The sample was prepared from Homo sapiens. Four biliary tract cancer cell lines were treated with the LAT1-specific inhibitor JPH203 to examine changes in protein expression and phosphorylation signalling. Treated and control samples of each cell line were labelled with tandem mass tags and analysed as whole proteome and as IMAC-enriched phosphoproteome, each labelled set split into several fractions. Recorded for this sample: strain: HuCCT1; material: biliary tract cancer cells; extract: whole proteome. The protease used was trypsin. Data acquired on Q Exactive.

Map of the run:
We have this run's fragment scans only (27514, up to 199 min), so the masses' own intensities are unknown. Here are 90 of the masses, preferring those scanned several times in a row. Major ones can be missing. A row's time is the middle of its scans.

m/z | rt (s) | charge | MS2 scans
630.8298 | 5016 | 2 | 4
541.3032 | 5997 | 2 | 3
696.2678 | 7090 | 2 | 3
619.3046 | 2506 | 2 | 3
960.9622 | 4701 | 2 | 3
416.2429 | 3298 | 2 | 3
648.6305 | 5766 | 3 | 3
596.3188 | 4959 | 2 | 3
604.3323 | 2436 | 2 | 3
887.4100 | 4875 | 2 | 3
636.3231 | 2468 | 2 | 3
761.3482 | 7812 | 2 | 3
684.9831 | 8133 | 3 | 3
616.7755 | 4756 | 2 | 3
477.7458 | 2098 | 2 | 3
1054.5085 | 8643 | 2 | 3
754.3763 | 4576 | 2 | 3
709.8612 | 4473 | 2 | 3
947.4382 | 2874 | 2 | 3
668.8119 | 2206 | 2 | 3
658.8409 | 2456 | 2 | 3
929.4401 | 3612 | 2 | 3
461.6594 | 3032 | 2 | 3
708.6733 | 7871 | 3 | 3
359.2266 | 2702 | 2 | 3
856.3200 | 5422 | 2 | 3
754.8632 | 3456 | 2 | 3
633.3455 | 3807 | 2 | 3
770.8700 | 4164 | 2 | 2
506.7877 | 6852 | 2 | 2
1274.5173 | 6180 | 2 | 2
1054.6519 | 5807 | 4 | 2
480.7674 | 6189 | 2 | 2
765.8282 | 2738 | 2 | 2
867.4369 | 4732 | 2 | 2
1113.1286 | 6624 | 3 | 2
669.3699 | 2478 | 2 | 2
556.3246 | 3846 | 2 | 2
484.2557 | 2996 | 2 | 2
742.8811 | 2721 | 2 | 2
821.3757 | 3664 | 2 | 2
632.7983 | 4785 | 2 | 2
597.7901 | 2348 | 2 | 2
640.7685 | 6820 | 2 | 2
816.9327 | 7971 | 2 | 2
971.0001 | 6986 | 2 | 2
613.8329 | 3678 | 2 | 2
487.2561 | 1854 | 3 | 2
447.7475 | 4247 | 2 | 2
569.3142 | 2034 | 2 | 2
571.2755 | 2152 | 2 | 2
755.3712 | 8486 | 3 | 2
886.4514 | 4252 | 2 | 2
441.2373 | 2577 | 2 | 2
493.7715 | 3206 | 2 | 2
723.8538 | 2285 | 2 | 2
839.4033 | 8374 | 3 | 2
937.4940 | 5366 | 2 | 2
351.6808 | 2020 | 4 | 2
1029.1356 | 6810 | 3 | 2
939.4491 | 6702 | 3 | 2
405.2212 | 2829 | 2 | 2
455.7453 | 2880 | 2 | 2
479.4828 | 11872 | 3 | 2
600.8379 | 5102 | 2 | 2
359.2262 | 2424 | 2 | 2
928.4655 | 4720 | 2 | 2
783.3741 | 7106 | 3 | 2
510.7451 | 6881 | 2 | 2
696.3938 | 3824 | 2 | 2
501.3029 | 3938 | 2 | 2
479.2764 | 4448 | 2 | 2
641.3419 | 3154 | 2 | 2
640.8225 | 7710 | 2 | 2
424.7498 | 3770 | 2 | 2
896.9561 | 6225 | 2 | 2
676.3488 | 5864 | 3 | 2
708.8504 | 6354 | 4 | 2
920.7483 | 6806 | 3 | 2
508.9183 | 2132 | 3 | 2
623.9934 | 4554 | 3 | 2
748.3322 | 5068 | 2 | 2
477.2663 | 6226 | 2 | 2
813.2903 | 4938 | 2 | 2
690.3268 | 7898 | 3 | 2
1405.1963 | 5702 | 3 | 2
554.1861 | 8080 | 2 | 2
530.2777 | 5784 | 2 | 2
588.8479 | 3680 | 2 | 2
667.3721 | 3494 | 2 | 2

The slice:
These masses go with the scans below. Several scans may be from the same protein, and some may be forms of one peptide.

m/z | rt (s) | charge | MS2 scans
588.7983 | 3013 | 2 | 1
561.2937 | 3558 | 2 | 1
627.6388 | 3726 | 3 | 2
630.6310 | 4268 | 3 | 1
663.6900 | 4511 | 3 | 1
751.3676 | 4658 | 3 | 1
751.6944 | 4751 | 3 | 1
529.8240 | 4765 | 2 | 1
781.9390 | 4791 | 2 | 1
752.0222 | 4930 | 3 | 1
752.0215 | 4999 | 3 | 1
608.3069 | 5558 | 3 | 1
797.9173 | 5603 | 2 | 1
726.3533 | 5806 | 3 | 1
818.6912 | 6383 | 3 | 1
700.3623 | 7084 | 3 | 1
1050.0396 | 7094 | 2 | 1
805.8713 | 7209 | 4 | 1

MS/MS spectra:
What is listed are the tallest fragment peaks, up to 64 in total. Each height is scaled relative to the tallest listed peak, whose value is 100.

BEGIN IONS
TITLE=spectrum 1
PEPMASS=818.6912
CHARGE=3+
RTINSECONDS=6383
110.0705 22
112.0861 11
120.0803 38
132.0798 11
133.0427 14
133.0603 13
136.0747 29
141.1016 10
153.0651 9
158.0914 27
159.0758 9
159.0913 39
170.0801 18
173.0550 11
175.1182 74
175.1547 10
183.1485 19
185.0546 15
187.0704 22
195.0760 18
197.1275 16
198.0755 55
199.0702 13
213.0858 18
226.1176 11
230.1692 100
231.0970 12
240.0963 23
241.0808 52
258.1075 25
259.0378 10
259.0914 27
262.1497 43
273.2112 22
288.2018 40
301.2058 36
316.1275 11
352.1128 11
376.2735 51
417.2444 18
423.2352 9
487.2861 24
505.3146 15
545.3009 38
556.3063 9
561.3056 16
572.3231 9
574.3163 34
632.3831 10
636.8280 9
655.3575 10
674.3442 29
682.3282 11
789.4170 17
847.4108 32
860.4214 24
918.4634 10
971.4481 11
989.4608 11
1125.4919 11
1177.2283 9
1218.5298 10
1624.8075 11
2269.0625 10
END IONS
What it could be:
#1 (+229.16)-AWSTGDC(+57.02)DNGGDEWEQEIR - confident, 99%
Source protein: Serine/threonine-protein phosphatase CPPED1 (CPPED1, Q9BRF8)
Peak annotations:
tag ion	230.1692
y1	175.1182
y2	288.2018
W immonium	159.0913
y4	545.3009
b1	301.2058
b3	574.3163
b6	847.4108
y5	674.3442
y1-17	158.0914
y6	860.4214
b2	487.2861
a1	273.2112
y3	417.2444
C(cam) immonium	133.0427
R-17 immonium	112.0861
y7-18	971.4481
y7	989.4608
y10	1218.5298
b3-18	556.3063

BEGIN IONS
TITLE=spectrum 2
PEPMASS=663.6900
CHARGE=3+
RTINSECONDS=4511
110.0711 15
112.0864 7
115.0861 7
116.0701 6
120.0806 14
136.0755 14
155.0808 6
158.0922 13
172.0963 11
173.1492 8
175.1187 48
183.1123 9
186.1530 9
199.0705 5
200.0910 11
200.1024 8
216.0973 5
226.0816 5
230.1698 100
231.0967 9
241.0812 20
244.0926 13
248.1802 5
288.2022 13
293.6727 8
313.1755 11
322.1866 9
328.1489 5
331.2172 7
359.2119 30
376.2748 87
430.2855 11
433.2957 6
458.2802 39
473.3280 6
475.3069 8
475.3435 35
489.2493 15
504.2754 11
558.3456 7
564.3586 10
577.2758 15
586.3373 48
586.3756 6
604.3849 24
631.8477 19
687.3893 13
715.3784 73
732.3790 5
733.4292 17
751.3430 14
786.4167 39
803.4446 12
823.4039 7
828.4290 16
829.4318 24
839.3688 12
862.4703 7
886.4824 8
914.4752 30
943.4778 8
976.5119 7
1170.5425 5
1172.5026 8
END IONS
What it could be:
#1 (+229.16)-EVQEAQVNEEEVK(+229.16) - confident, 99%
Source protein: Ras association domain-containing protein 8 (RASSF8, Q8NHQ8)
Peak annotations:
tag ion	230.1698
y1	376.2748
b4	715.3784
b3	586.3373
b2	458.2802
b5	786.4167
y2	475.3435
b1	359.2119
b6	914.4752
y3	604.3849
y4	733.4292
a4	687.3893
internal NE	244.0926
a2	430.2855
a6	886.4824
internal AQ	200.1024
a3	558.3456
y6	976.5119
a1	331.2172
y5	862.4703
y3-18	586.3756
internal NE-28	216.0973
internal NE-18	226.0816

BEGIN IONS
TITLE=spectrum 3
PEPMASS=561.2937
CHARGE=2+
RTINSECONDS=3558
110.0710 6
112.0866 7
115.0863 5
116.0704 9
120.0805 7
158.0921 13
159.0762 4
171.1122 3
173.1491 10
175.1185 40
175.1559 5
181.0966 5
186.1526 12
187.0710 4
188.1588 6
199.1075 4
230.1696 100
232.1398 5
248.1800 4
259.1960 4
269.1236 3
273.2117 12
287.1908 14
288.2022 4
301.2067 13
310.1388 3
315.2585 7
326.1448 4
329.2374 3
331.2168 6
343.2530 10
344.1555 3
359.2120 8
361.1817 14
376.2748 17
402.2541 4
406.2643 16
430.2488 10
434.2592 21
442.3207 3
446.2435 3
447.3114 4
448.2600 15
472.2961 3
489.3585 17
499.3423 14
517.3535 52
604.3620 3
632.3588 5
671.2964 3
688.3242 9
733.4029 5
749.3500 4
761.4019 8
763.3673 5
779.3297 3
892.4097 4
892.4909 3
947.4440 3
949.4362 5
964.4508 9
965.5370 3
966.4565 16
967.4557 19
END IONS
What it could be:
#1 (+229.16)-GFPTEGER - fairly confident, 95%
Source protein: rRNA methyltransferase 1, mitochondrial (MRM1, Q6IN84)
Peak annotations:
tag ion	230.1696
y1	175.1185
b2	434.2592
a2	406.2643
y3	361.1817
b1	287.1908
y1-17	158.0921
y6	688.3242
b5	761.4019
F immonium	120.0805
R-17 immonium	112.0866
b4	632.3588
a5	733.4029
a1	259.1960
a4	604.3620
y3-17	344.1555
y6-17	671.2964

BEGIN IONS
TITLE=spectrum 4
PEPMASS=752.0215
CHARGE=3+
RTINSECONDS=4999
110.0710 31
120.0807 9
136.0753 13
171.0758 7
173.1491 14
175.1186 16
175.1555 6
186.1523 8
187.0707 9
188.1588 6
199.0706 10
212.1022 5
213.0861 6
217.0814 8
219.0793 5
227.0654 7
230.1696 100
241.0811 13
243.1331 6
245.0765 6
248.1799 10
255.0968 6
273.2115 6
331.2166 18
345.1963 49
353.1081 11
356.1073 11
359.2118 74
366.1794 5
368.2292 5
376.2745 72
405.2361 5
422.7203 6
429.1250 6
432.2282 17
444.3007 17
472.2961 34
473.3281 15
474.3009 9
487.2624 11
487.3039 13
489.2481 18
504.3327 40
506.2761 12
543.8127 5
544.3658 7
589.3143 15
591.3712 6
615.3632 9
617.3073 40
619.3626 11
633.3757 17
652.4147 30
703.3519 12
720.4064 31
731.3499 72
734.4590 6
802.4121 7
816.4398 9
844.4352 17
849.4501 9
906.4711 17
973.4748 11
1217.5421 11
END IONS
What it could be:
#1 (+229.16)-N(+0.98)SGQNLEEDMGQ(+0.98)SEQK(+229.16) - confident, 99%
Source protein: GrpE protein homolog 1, mitochondrial (GRPEL1, Q9HAV7)
Peak annotations:
tag ion	230.1696
y1	376.2745
b5	731.3499
b1	345.1963
y2	504.3327
b4	617.3073
y4	720.4064
b3	489.2481
y6	906.4711
b2	432.2282
y3	633.3757
b6	844.4352
a4	589.3143
y2-17	487.3039
a5	703.3519
b7	973.4748
b9	1217.5421
internal Q(+0.98)S-18	199.0706
internal GQ(+0.98)	187.0707
a6	816.4398
y5	849.4501
y3-18	615.3632
internal Q(+0.98)S	217.0814
internal ED-18	227.0654
internal ED	245.0765
internal LE	243.1331

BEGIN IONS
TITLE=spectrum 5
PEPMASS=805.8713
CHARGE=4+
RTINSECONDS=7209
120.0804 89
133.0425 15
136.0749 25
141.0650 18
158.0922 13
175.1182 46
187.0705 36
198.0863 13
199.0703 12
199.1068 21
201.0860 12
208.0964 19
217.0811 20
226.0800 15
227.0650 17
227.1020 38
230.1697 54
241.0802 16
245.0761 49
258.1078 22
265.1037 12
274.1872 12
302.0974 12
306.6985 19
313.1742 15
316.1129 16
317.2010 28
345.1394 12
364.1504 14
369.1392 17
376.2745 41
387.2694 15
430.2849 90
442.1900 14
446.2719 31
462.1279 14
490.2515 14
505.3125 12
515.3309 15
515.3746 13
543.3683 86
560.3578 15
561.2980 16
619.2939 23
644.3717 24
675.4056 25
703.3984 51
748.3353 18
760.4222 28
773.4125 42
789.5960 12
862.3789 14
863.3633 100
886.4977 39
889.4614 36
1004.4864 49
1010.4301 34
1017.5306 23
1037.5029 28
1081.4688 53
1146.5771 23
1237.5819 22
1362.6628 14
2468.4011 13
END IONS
What it could be:
#1 (+229.16)-SLLC(+57.02)GEDEAADENPESQEMLEEQLVR - fairly confident, 90%
Source protein: Exportin-5 (XPO5, Q9HAV4)
Peak annotations:
b2	430.2849
b3	543.3683
tag ion	230.1697
b4	703.3984
b7	1004.4864
y1	175.1182
y6	773.4125
y7	886.4977
b6	889.4614
b1	317.2010
b5	760.4222
a4	675.4056
y5	644.3717
y8	1017.5306
y9	1146.5771
internal AAD	258.1078
internal DEA	316.1129
C(cam) immonium	133.0425
y3	387.2694
y4	515.3309
internal C(+57.02)GED	462.1279
internal PESQ	442.1900
a3	515.3746
y1-17	158.0922
y2	274.1872
internal GED	302.0974
internal ESQ	345.1394

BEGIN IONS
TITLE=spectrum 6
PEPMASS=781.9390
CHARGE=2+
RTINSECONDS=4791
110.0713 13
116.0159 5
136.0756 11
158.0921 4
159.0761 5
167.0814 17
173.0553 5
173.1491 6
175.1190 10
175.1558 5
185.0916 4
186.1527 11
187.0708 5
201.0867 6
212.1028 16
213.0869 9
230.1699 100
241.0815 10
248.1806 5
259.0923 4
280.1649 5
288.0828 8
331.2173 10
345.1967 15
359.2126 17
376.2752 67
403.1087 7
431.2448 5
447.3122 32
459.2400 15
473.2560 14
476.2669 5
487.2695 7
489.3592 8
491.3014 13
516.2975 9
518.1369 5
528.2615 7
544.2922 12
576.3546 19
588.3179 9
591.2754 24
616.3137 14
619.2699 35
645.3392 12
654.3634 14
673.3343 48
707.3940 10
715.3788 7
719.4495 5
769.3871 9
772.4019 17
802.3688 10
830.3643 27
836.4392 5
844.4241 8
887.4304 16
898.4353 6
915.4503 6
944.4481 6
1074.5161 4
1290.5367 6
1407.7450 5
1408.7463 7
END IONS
What it could be:
#1 (+229.16)-Q(+0.98)QEVETELK(+229.16) - confident, 98%
Source protein: U1 small nuclear ribonucleoprotein 70 kDa (SNRNP70, P08621)
Peak annotations:
tag ion	230.1699
y1	376.2752
b1	359.2126
b3	616.3137
a1	331.2173
a3	588.3179
b5	844.4241
y2	489.3592
b4	715.3788
b2	487.2695
y4	719.4495
b7	1074.5161

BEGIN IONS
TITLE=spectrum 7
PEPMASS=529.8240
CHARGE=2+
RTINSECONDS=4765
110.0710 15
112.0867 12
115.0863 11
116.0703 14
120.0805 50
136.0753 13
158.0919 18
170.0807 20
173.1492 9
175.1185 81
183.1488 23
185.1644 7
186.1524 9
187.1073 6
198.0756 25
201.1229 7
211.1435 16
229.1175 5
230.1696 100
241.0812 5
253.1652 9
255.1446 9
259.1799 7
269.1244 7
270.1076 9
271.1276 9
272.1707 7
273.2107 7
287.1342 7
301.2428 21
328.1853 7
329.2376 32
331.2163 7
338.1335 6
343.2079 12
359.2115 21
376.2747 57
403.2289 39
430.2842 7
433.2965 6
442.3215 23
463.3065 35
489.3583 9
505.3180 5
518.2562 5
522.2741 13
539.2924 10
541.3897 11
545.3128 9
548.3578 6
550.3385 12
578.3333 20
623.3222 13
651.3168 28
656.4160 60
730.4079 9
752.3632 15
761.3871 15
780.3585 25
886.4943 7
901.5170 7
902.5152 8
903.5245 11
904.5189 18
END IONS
What it could be:
#1 (+229.16)-VLVDVER - tentative, 40%
#2 something else - tentative, 60%
Source protein: U1 small nuclear ribonucleoprotein 70 kDa (SNRNP70, P08621), if the peptide is right
Peak annotations:
tag ion	230.1696
y1	175.1185
b4	656.4160
y3	403.2289
b1	329.2376
b2	442.3215
a1	301.2428
y1-17	158.0919
R-17 immonium	112.0867
b3	541.3897
y6	730.4079
internal LVD	328.1853
y2-17	287.1342
y4	518.2562

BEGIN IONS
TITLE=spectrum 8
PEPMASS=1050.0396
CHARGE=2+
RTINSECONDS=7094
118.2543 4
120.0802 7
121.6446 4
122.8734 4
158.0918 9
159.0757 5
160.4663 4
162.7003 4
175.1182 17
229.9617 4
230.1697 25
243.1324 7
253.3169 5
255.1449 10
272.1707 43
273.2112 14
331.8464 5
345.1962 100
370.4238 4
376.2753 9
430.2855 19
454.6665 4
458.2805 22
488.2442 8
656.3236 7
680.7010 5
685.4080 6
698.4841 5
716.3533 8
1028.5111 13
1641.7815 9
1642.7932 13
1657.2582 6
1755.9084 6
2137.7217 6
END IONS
What it could be:
#1 (+229.16)-DLPSAGEEILEVESEPR - fairly confident, 90%
Source protein: Translation initiation factor IF-2, mitochondrial (MTIF2, P46199)
Peak annotations:
b1	345.1962
y2	272.1707
tag ion	230.1697
b2	458.2805
a2	430.2855
y1	175.1182
y15 iso1	1642.7932
b8	1028.5111
y2-17	255.1449
y1-17	158.0918
y15	1641.7815
y4	488.2442
y6	716.3533
y11-18^2	656.3236
internal EI	243.1324
internal SA	159.0757

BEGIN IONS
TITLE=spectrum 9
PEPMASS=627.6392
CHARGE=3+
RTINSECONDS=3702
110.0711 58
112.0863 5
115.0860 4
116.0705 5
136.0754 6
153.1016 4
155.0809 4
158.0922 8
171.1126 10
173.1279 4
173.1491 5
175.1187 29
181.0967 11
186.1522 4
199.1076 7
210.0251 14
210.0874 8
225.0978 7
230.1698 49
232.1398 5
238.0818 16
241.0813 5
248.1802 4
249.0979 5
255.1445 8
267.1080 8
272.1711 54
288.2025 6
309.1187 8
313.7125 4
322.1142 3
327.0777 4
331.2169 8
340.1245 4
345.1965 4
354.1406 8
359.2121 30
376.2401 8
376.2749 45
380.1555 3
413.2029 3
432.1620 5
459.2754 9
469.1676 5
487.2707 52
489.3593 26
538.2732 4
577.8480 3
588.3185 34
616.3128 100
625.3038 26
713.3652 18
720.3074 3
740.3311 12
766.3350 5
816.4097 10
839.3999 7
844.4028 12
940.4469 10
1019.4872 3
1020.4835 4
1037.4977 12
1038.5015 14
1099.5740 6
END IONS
What it could be:
#1 (+229.16)-EQEPMPTVDSHEPR - confident, 99%
Source protein: Jupiter microtubule associated homolog 2 (JPT2, Q9H910)
Peak annotations:
b3	616.3128
H immonium	110.0711
y2	272.1711
b2	487.2707
tag ion	230.1698
a3	588.3185
b1	359.2121
y1	175.1187
y5	625.3038
b4	713.3652
y9 iso1	1038.5015
y6	740.3311
b5	844.4028
y9	1037.4977
internal PT-18	181.0967
internal PT-28	171.1126
y8	940.4469
a5	816.4097
a2	459.2754
y1-17	158.0922
a1	331.2169
internal SHE	354.1406
y2-17	255.1445
internal HE	267.1080
y7	839.3999
internal PT	199.1076
internal SH	225.0978
internal DSHE	469.1676
internal HE-18	249.0979
R-17 immonium	112.0863
y4	538.2732
internal DSH	340.1245
y9-18 iso1	1020.4835
y9-18	1019.4872
internal PTVD	413.2029
internal DSH-18	322.1142

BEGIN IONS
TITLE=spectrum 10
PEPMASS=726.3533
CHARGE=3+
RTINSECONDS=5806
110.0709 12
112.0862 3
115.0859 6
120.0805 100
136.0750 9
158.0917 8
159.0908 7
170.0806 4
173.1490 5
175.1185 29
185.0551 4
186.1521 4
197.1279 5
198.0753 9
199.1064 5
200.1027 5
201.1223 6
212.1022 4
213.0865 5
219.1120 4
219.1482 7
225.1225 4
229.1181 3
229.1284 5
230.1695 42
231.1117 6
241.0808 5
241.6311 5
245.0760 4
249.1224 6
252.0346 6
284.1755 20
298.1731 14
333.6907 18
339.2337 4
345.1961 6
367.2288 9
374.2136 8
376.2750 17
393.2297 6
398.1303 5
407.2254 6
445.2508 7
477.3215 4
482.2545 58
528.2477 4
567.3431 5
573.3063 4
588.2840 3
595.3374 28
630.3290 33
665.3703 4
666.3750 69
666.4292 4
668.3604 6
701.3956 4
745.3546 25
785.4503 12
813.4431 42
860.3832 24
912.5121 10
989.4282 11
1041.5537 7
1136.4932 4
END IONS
What it could be:
#1 (+229.16)-HDIAFVEFEN(+0.98)DGQAGAAR - confident, 99%
Source protein: U2 small nuclear ribonucleoprotein B'' (SNRPB2, P08579)
Peak annotations:
F immonium	120.0805
b4	666.3750
b2	482.2545
b5	813.4431
tag ion	230.1695
y7	630.3290
y1	175.1185
b3	595.3374
y8	745.3546
y9	860.3832
b4^2	333.6907
b3^2	298.1731
H immonium	110.0709
a5	785.4503
y10	989.4282
b6	912.5121
b1	367.2288
y4	374.2136
y1-17	158.0917
b7	1041.5537
y5	445.2508
internal DI-28	201.1223
b5^2	407.2254
y2-17	229.1284
a3	567.3431
internal QA	200.1027
b2^2	241.6311
internal EN(+0.98)	245.0760
y11	1136.4932
internal AF	219.1120
y6	573.3063
a1	339.2337
internal DI	229.1181
R-17 immonium	112.0862

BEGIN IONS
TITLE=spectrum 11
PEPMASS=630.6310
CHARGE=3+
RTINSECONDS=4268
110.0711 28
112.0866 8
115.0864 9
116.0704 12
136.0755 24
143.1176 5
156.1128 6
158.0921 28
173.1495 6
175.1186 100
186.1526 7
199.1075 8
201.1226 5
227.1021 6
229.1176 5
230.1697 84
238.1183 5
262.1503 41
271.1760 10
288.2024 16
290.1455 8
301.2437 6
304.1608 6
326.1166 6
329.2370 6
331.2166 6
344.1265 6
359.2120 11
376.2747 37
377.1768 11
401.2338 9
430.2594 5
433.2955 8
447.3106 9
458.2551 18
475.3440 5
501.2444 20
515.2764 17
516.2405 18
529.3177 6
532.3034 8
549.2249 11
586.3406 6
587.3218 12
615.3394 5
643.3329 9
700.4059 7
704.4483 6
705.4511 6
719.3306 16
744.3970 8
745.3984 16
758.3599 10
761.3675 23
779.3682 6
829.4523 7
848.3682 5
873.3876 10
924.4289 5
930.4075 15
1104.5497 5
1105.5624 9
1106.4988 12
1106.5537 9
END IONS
What it could be:
#1 (+229.16)-GGGGGQDNGLEGLGN(+0.98)DSR - doubtful, 35%
#2 something else - leaning, 65%
Source protein: U1 small nuclear ribonucleoprotein 70 kDa (SNRNP70, P08621), if the peptide is right
Peak annotations:
y1	175.1186
tag ion	230.1697
y2	262.1503
y1-17	158.0921
b4	458.2551
b5	515.2764
y7	719.3306
y3	377.1768
y5	549.2249
b7	758.3599
b6	643.3329
b3	401.2338
R-17 immonium	112.0866
a6	615.3394
y8	848.3682
a4	430.2594

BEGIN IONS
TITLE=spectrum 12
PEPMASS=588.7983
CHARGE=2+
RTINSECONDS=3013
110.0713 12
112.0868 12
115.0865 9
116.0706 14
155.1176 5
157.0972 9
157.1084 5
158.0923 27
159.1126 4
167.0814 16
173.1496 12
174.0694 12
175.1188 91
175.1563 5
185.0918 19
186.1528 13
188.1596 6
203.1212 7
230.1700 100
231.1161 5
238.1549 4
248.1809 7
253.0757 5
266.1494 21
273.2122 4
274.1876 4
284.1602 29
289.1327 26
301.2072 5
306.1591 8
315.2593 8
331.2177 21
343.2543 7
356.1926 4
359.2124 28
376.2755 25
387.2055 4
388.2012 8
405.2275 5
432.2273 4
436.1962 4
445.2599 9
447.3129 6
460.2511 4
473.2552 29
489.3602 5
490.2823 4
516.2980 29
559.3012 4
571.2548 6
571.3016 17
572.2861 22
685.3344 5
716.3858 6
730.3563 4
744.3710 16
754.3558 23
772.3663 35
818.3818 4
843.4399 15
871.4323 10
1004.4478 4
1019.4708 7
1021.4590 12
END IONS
What it could be:
#1 (+229.16)-ENDPSVMR - confident, 99%
Source protein: Acetyl-CoA carboxylase 1 (ACACA, Q13085)
Peak annotations:
tag ion	230.1700
y1	175.1188
b5	772.3663
b2	473.2552
internal PSV	284.1602
b1	359.2124
y1-17	158.0923
y2-17	289.1327
b5-18	754.3558
y5-17	572.2861
a1	331.2177
internal PSV-18	266.1494
internal PS	185.0918
y5-18	571.3016
internal PS-18	167.0814
a5	744.3710
a6	843.4399
R-17 immonium	112.0868
b6	871.4323
internal PS-28	157.0972
a2	445.2599
y2	306.1591
y3-17	388.2012
internal VM-28	203.1212
b3-17	571.2548
b4	685.3344
y3	405.2275
y1-18	157.1084
internal VM	231.1161
y7	818.3818

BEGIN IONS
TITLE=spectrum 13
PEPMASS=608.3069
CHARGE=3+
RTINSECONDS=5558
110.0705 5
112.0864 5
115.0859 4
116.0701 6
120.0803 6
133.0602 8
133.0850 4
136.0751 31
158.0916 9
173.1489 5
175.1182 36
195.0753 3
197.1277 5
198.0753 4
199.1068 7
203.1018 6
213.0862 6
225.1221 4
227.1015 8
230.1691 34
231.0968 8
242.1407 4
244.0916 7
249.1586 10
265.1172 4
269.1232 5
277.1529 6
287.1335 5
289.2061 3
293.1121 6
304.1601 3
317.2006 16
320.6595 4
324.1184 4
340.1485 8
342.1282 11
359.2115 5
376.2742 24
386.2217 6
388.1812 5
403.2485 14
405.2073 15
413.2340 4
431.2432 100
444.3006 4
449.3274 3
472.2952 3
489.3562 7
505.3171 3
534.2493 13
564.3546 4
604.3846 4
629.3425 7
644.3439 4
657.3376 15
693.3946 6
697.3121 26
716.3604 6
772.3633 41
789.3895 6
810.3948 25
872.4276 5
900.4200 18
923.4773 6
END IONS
What it could be:
#1 (+229.16)-SNPEDQILYQ(+0.98)TER - confident, 99%
Source protein: Malectin (MLEC, Q14165)
Peak annotations:
b2	431.2432
b5	772.3633
y1	175.1182
tag ion	230.1691
Y immonium	136.0751
y5	697.3121
y6	810.3948
b6	900.4200
b1	317.2006
b4	657.3376
y3	405.2073
a2	403.2485
y4	534.2493
internal PED	342.1282
internal LY-28	249.1586
y1-17	158.0916
internal PE	227.1015
internal Q(+0.98)T	231.0968
a4	629.3425
internal DQ	244.0916
internal PE-28	199.1068
internal Q(+0.98)T-28	203.1018
internal YQ(+0.98)	293.1121
internal Q(+0.98)T-18	213.0862
internal LY	277.1529
y7	923.4773
R-17 immonium	112.0864
y2-17	287.1335
a6	872.4276
y3-17	388.1812
b2-18	413.2340
internal YQ(+0.98)-28	265.1172
internal PED-18	324.1184
y2	304.1601
a1	289.2061

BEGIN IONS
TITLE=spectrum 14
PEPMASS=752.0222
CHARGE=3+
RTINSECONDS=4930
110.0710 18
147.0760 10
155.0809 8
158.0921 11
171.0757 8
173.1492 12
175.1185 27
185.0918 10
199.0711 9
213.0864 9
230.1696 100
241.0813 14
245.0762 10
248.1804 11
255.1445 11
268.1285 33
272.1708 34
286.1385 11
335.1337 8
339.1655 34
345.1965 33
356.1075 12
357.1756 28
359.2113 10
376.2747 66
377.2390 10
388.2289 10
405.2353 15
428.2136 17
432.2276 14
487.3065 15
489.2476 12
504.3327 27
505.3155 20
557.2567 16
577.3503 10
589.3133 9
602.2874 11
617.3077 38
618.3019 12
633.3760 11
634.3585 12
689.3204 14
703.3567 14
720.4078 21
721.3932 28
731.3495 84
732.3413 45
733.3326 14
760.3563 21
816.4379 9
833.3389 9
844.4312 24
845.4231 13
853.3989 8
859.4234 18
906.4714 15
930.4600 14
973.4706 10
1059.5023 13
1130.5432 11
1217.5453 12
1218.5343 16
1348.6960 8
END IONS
The same precursor as scan 4. The peaks in common include that scan's b6, b7, b9, y1, y2, y3, y4 and y6.
What it could be:
#1 (+229.16)-N(+0.98)SGQNLEEDMGQ(+0.98)SEQK(+229.16) - leaning, 70%
#2 (+229.16)-N(+0.98)SGQNLEEDMGQSEQ(+0.98)K(+229.16) - doubtful, 30%
Source protein: GrpE protein homolog 1, mitochondrial (GRPEL1, Q9HAV7)
Peak annotations (first sequence):
tag ion	230.1696
b5	731.3495
y1	376.2747
b4	617.3077
internal NLE-18	339.1655
b1	345.1965
internal NLE	357.1756
y2	504.3327
b6	844.4312
y4	720.4078
y6	906.4714
y2-17	487.3065
a5	703.3567
b2	432.2276
b3	489.2476
b9	1217.5453
y3	633.3760
b7	973.4706
a4	589.3133
a6	816.4379

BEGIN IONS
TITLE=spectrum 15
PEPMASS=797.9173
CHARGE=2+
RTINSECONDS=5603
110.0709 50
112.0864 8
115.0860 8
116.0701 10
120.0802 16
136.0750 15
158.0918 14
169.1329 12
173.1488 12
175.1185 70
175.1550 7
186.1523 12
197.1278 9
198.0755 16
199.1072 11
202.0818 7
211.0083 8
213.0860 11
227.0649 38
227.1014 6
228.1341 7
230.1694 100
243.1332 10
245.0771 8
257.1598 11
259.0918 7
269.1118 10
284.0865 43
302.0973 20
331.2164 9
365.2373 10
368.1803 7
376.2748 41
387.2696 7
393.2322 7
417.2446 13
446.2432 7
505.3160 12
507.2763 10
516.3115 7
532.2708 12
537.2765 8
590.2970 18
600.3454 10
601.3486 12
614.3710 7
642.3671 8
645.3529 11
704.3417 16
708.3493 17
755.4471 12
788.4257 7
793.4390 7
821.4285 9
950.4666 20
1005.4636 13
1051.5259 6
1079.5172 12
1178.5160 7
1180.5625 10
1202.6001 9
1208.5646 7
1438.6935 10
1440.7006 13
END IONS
What it could be:
#1 (+229.16)-YNSNLEEEIVR - confident, 99%
Source protein: Ras association domain-containing protein 8 (RASSF8, Q8NHQ8)
Peak annotations:
tag ion	230.1694
y1	175.1185
b6	950.4666
b4	708.3493
Y immonium	136.0750
y1-17	158.0918
b7	1079.5172
y2-17	257.1598
y5	645.3529
a8	1180.5625
a1	365.2373
b2	507.2763
y10	1202.6001
b5	821.4285
R-17 immonium	112.0864
b8	1208.5646
y4	516.3115
y3	387.2696
a5	793.4390
b1	393.2322
a7	1051.5259
Likely interfering peptide: (+229.16)-GSTDNLMDDIER, charge 2, m/z 797.88; its peaks: y3 417.2446, y4 532.2708, b4 590.2970, b5 704.3417, y8 1005.4636, b9 1178.5160

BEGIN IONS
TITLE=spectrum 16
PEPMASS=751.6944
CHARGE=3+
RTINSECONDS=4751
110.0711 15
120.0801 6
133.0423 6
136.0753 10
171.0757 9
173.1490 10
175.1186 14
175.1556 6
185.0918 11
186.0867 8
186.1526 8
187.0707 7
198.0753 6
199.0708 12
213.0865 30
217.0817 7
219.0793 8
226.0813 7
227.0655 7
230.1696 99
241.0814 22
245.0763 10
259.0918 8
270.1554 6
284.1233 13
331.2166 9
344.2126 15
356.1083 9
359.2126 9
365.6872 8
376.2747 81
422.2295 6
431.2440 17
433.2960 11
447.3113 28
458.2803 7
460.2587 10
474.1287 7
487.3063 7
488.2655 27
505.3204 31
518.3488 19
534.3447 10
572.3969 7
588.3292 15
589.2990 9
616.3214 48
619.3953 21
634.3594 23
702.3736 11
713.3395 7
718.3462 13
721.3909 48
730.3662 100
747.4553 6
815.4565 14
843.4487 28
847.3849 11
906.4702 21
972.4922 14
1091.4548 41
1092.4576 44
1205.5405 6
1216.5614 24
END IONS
Relative to scan 4, the neutral mass is about 0.98 Da lighter. The peaks in common include that scan's y1 and y6. Moved by the same mass: that scan's b1 to 344.2126, b2 to 431.2440, b3 to 488.2655, b4 to 616.3214, b5 to 730.3662.
What it could be:
#1 (+229.16)-NSGQNLEEDMGQSEQ(+0.98)K(+229.16) - confident, 99%
Source protein: GrpE protein homolog 1, mitochondrial (GRPEL1, Q9HAV7)
Peak annotations:
b5	730.3662
tag ion	230.1696
y1	376.2747
b4	616.3214
y4	721.3909
y2	505.3204
b6	843.4487
b3	488.2655
b9	1216.5614
y3	634.3594
internal EE-18	241.0814
y6	906.4702
b2	431.2440
b1	344.2126
a4	588.3292
b7	972.4922
a6	815.4565
internal SE-18	199.0708
a5	702.3736
internal ED	245.0763
internal GQ	186.0867
internal EE	259.0918
y2-18	487.3063
internal SE	217.0817
b5-17	713.3395
internal ED-18	227.0655

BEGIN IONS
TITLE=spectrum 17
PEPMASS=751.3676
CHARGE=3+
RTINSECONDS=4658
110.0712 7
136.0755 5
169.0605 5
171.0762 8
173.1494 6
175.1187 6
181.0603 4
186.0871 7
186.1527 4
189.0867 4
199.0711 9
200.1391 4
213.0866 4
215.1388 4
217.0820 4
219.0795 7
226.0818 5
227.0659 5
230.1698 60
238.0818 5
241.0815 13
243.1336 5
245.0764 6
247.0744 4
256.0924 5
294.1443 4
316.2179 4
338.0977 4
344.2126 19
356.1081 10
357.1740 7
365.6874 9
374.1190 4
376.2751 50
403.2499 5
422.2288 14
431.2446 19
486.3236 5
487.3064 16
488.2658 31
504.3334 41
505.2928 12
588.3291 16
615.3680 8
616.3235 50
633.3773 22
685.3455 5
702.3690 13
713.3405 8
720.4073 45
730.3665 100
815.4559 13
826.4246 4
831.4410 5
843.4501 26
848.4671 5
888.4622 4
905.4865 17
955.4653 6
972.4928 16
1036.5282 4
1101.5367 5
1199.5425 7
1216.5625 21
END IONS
Relative to scan 16, the neutral mass is about 0.98 Da lighter. The peaks in common include that scan's b2, b3, b4, b5, b6, b7, b9 and y1. Moved by the same mass: scan 16's y2 to 504.3334, y3 to 633.3773, y4 to 720.4073, y6 to 905.4865.
What it could be:
#1 (+229.16)-NSGQNLEEDMGQSEQK(+229.16) - confident, 99%
Source protein: GrpE protein homolog 1, mitochondrial (GRPEL1, Q9HAV7)
Peak annotations:
b5	730.3665
tag ion	230.1698
y1	376.2751
b4	616.3235
y4	720.4073
y2	504.3334
b3	488.2658
b6	843.4501
y3	633.3773
b9	1216.5625
b2	431.2446
b1	344.2126
y6	905.4865
y2-17	487.3064
b7	972.4928
a4	588.3291
a5	702.3690
a6	815.4559
internal EED-18	356.1081
internal SE-18	199.0711
b5-17	713.3405
y3-18	615.3680
internal GQ	186.0871
internal DM-28	219.0795
b9-17	1199.5425
internal NLE	357.1740
b7-17	955.4653
internal ED	245.0764
y5-17	831.4410
y5	848.4671
a2	403.2499
internal LE	243.1336
b8	1101.5367
internal ED-18	227.0659
y2-18	486.3236
b6-17	826.4246
internal EED	374.1190
y6-17	888.4622
internal DM	247.0744
internal SE	217.0820
internal LE-28	215.1388
a1	316.2179
y7	1036.5282
internal SE-28	189.0867

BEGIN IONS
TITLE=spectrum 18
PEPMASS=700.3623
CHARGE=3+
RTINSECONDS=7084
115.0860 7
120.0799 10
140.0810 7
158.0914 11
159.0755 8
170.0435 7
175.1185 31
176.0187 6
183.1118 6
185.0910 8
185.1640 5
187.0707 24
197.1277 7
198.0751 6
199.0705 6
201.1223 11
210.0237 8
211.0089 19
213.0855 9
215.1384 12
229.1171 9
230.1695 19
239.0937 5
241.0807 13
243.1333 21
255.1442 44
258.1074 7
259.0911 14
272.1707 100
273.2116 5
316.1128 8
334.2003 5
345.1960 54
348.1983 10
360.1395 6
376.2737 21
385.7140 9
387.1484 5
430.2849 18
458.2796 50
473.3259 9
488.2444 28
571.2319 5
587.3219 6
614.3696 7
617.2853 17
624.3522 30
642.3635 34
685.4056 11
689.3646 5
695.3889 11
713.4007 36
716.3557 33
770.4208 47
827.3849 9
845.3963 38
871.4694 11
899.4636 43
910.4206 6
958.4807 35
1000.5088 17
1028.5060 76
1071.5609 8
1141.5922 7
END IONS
Same neutral mass as scan 8, in a different charge state and at about the same time. The peaks in common include scan 8's b1, b2, b8, y1, y2, y4 and y6.
What it could be:
#1 (+229.16)-DLPSAGEEILEVESEPR - confident, 99%
Source protein: Translation initiation factor IF-2, mitochondrial (MTIF2, P46199)
Peak annotations:
y2	272.1707
b8	1028.5060
b1	345.1960
b2	458.2796
b6	770.4208
y2-17	255.1442
b7	899.4636
y7	845.3963
b5	713.4007
y8	958.4807
b4	642.3635
y6	716.3557
y1	175.1185
b4-18	624.3522
y4	488.2444
internal GE	187.0707
internal EI	243.1333
tag ion	230.1695
a2	430.2849
y5	617.2853
a8	1000.5088
internal EE	259.0911
internal EE-18	241.0807
internal EI-28	215.1384
a5	685.4056
b5-18	695.3889
internal EV-28	201.1223
a7	871.4694
y1-17	158.0914
internal EV	229.1171
y7-18	827.3849
internal GEE	316.1128
y9	1071.5609
internal SA	159.0755
internal PS	185.0910
a4	614.3696
internal AGE	258.1074
b9	1141.5922
internal AGEE	387.1484
internal PSAGEE	571.2319

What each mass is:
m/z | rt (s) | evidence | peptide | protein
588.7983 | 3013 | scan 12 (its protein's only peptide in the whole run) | (+229.16)-ENDPSVMR | ACACA (rests on one peptide)
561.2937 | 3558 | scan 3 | (+229.16)-GFPTEGER | MRM1
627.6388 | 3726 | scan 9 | (+229.16)-EQEPMPTVDSHEPR | JPT2
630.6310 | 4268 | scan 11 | (+229.16)-GGGGGQDNGLEGLGN(+0.98)DSR (only a guess) | SNRNP70, if the peptide is right
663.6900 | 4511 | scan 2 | (+229.16)-EVQEAQVNEEEVK(+229.16) | RASSF8
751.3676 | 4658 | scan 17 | (+229.16)-NSGQNLEEDMGQSEQK(+229.16) | GRPEL1
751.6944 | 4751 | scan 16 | (+229.16)-NSGQNLEEDMGQSEQ(+0.98)K(+229.16) | GRPEL1
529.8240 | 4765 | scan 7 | (+229.16)-VLVDVER (only a guess) | SNRNP70, if the peptide is right
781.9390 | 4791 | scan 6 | (+229.16)-Q(+0.98)QEVETELK(+229.16) | SNRNP70
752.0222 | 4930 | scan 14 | (+229.16)-N(+0.98)SGQNLEEDMGQ(+0.98)SEQK(+229.16) (site uncertain) | GRPEL1
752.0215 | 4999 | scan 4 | (+229.16)-N(+0.98)SGQNLEEDMGQ(+0.98)SEQK(+229.16) | GRPEL1
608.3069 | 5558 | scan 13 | (+229.16)-SNPEDQILYQ(+0.98)TER | MLEC
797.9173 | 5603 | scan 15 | (+229.16)-YNSNLEEEIVR | RASSF8
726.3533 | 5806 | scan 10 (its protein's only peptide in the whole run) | (+229.16)-HDIAFVEFEN(+0.98)DGQAGAAR | SNRPB2 (rests on one peptide)
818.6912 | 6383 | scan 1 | (+229.16)-AWSTGDC(+57.02)DNGGDEWEQEIR | CPPED1
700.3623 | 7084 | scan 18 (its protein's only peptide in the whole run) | (+229.16)-DLPSAGEEILEVESEPR | MTIF2 (rests on one peptide)
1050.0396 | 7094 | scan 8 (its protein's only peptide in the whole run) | (+229.16)-DLPSAGEEILEVESEPR | MTIF2 (rests on one peptide)
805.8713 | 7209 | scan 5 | (+229.16)-SLLC(+57.02)GEDEAADENPESQEMLEEQLVR | XPO5

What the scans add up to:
- Scans 2 and 15: 2 peptides of Ras association domain-containing protein 8 (RASSF8, Q8NHQ8). These scans cover residues 198-208 and 280-292 of its 419 residues.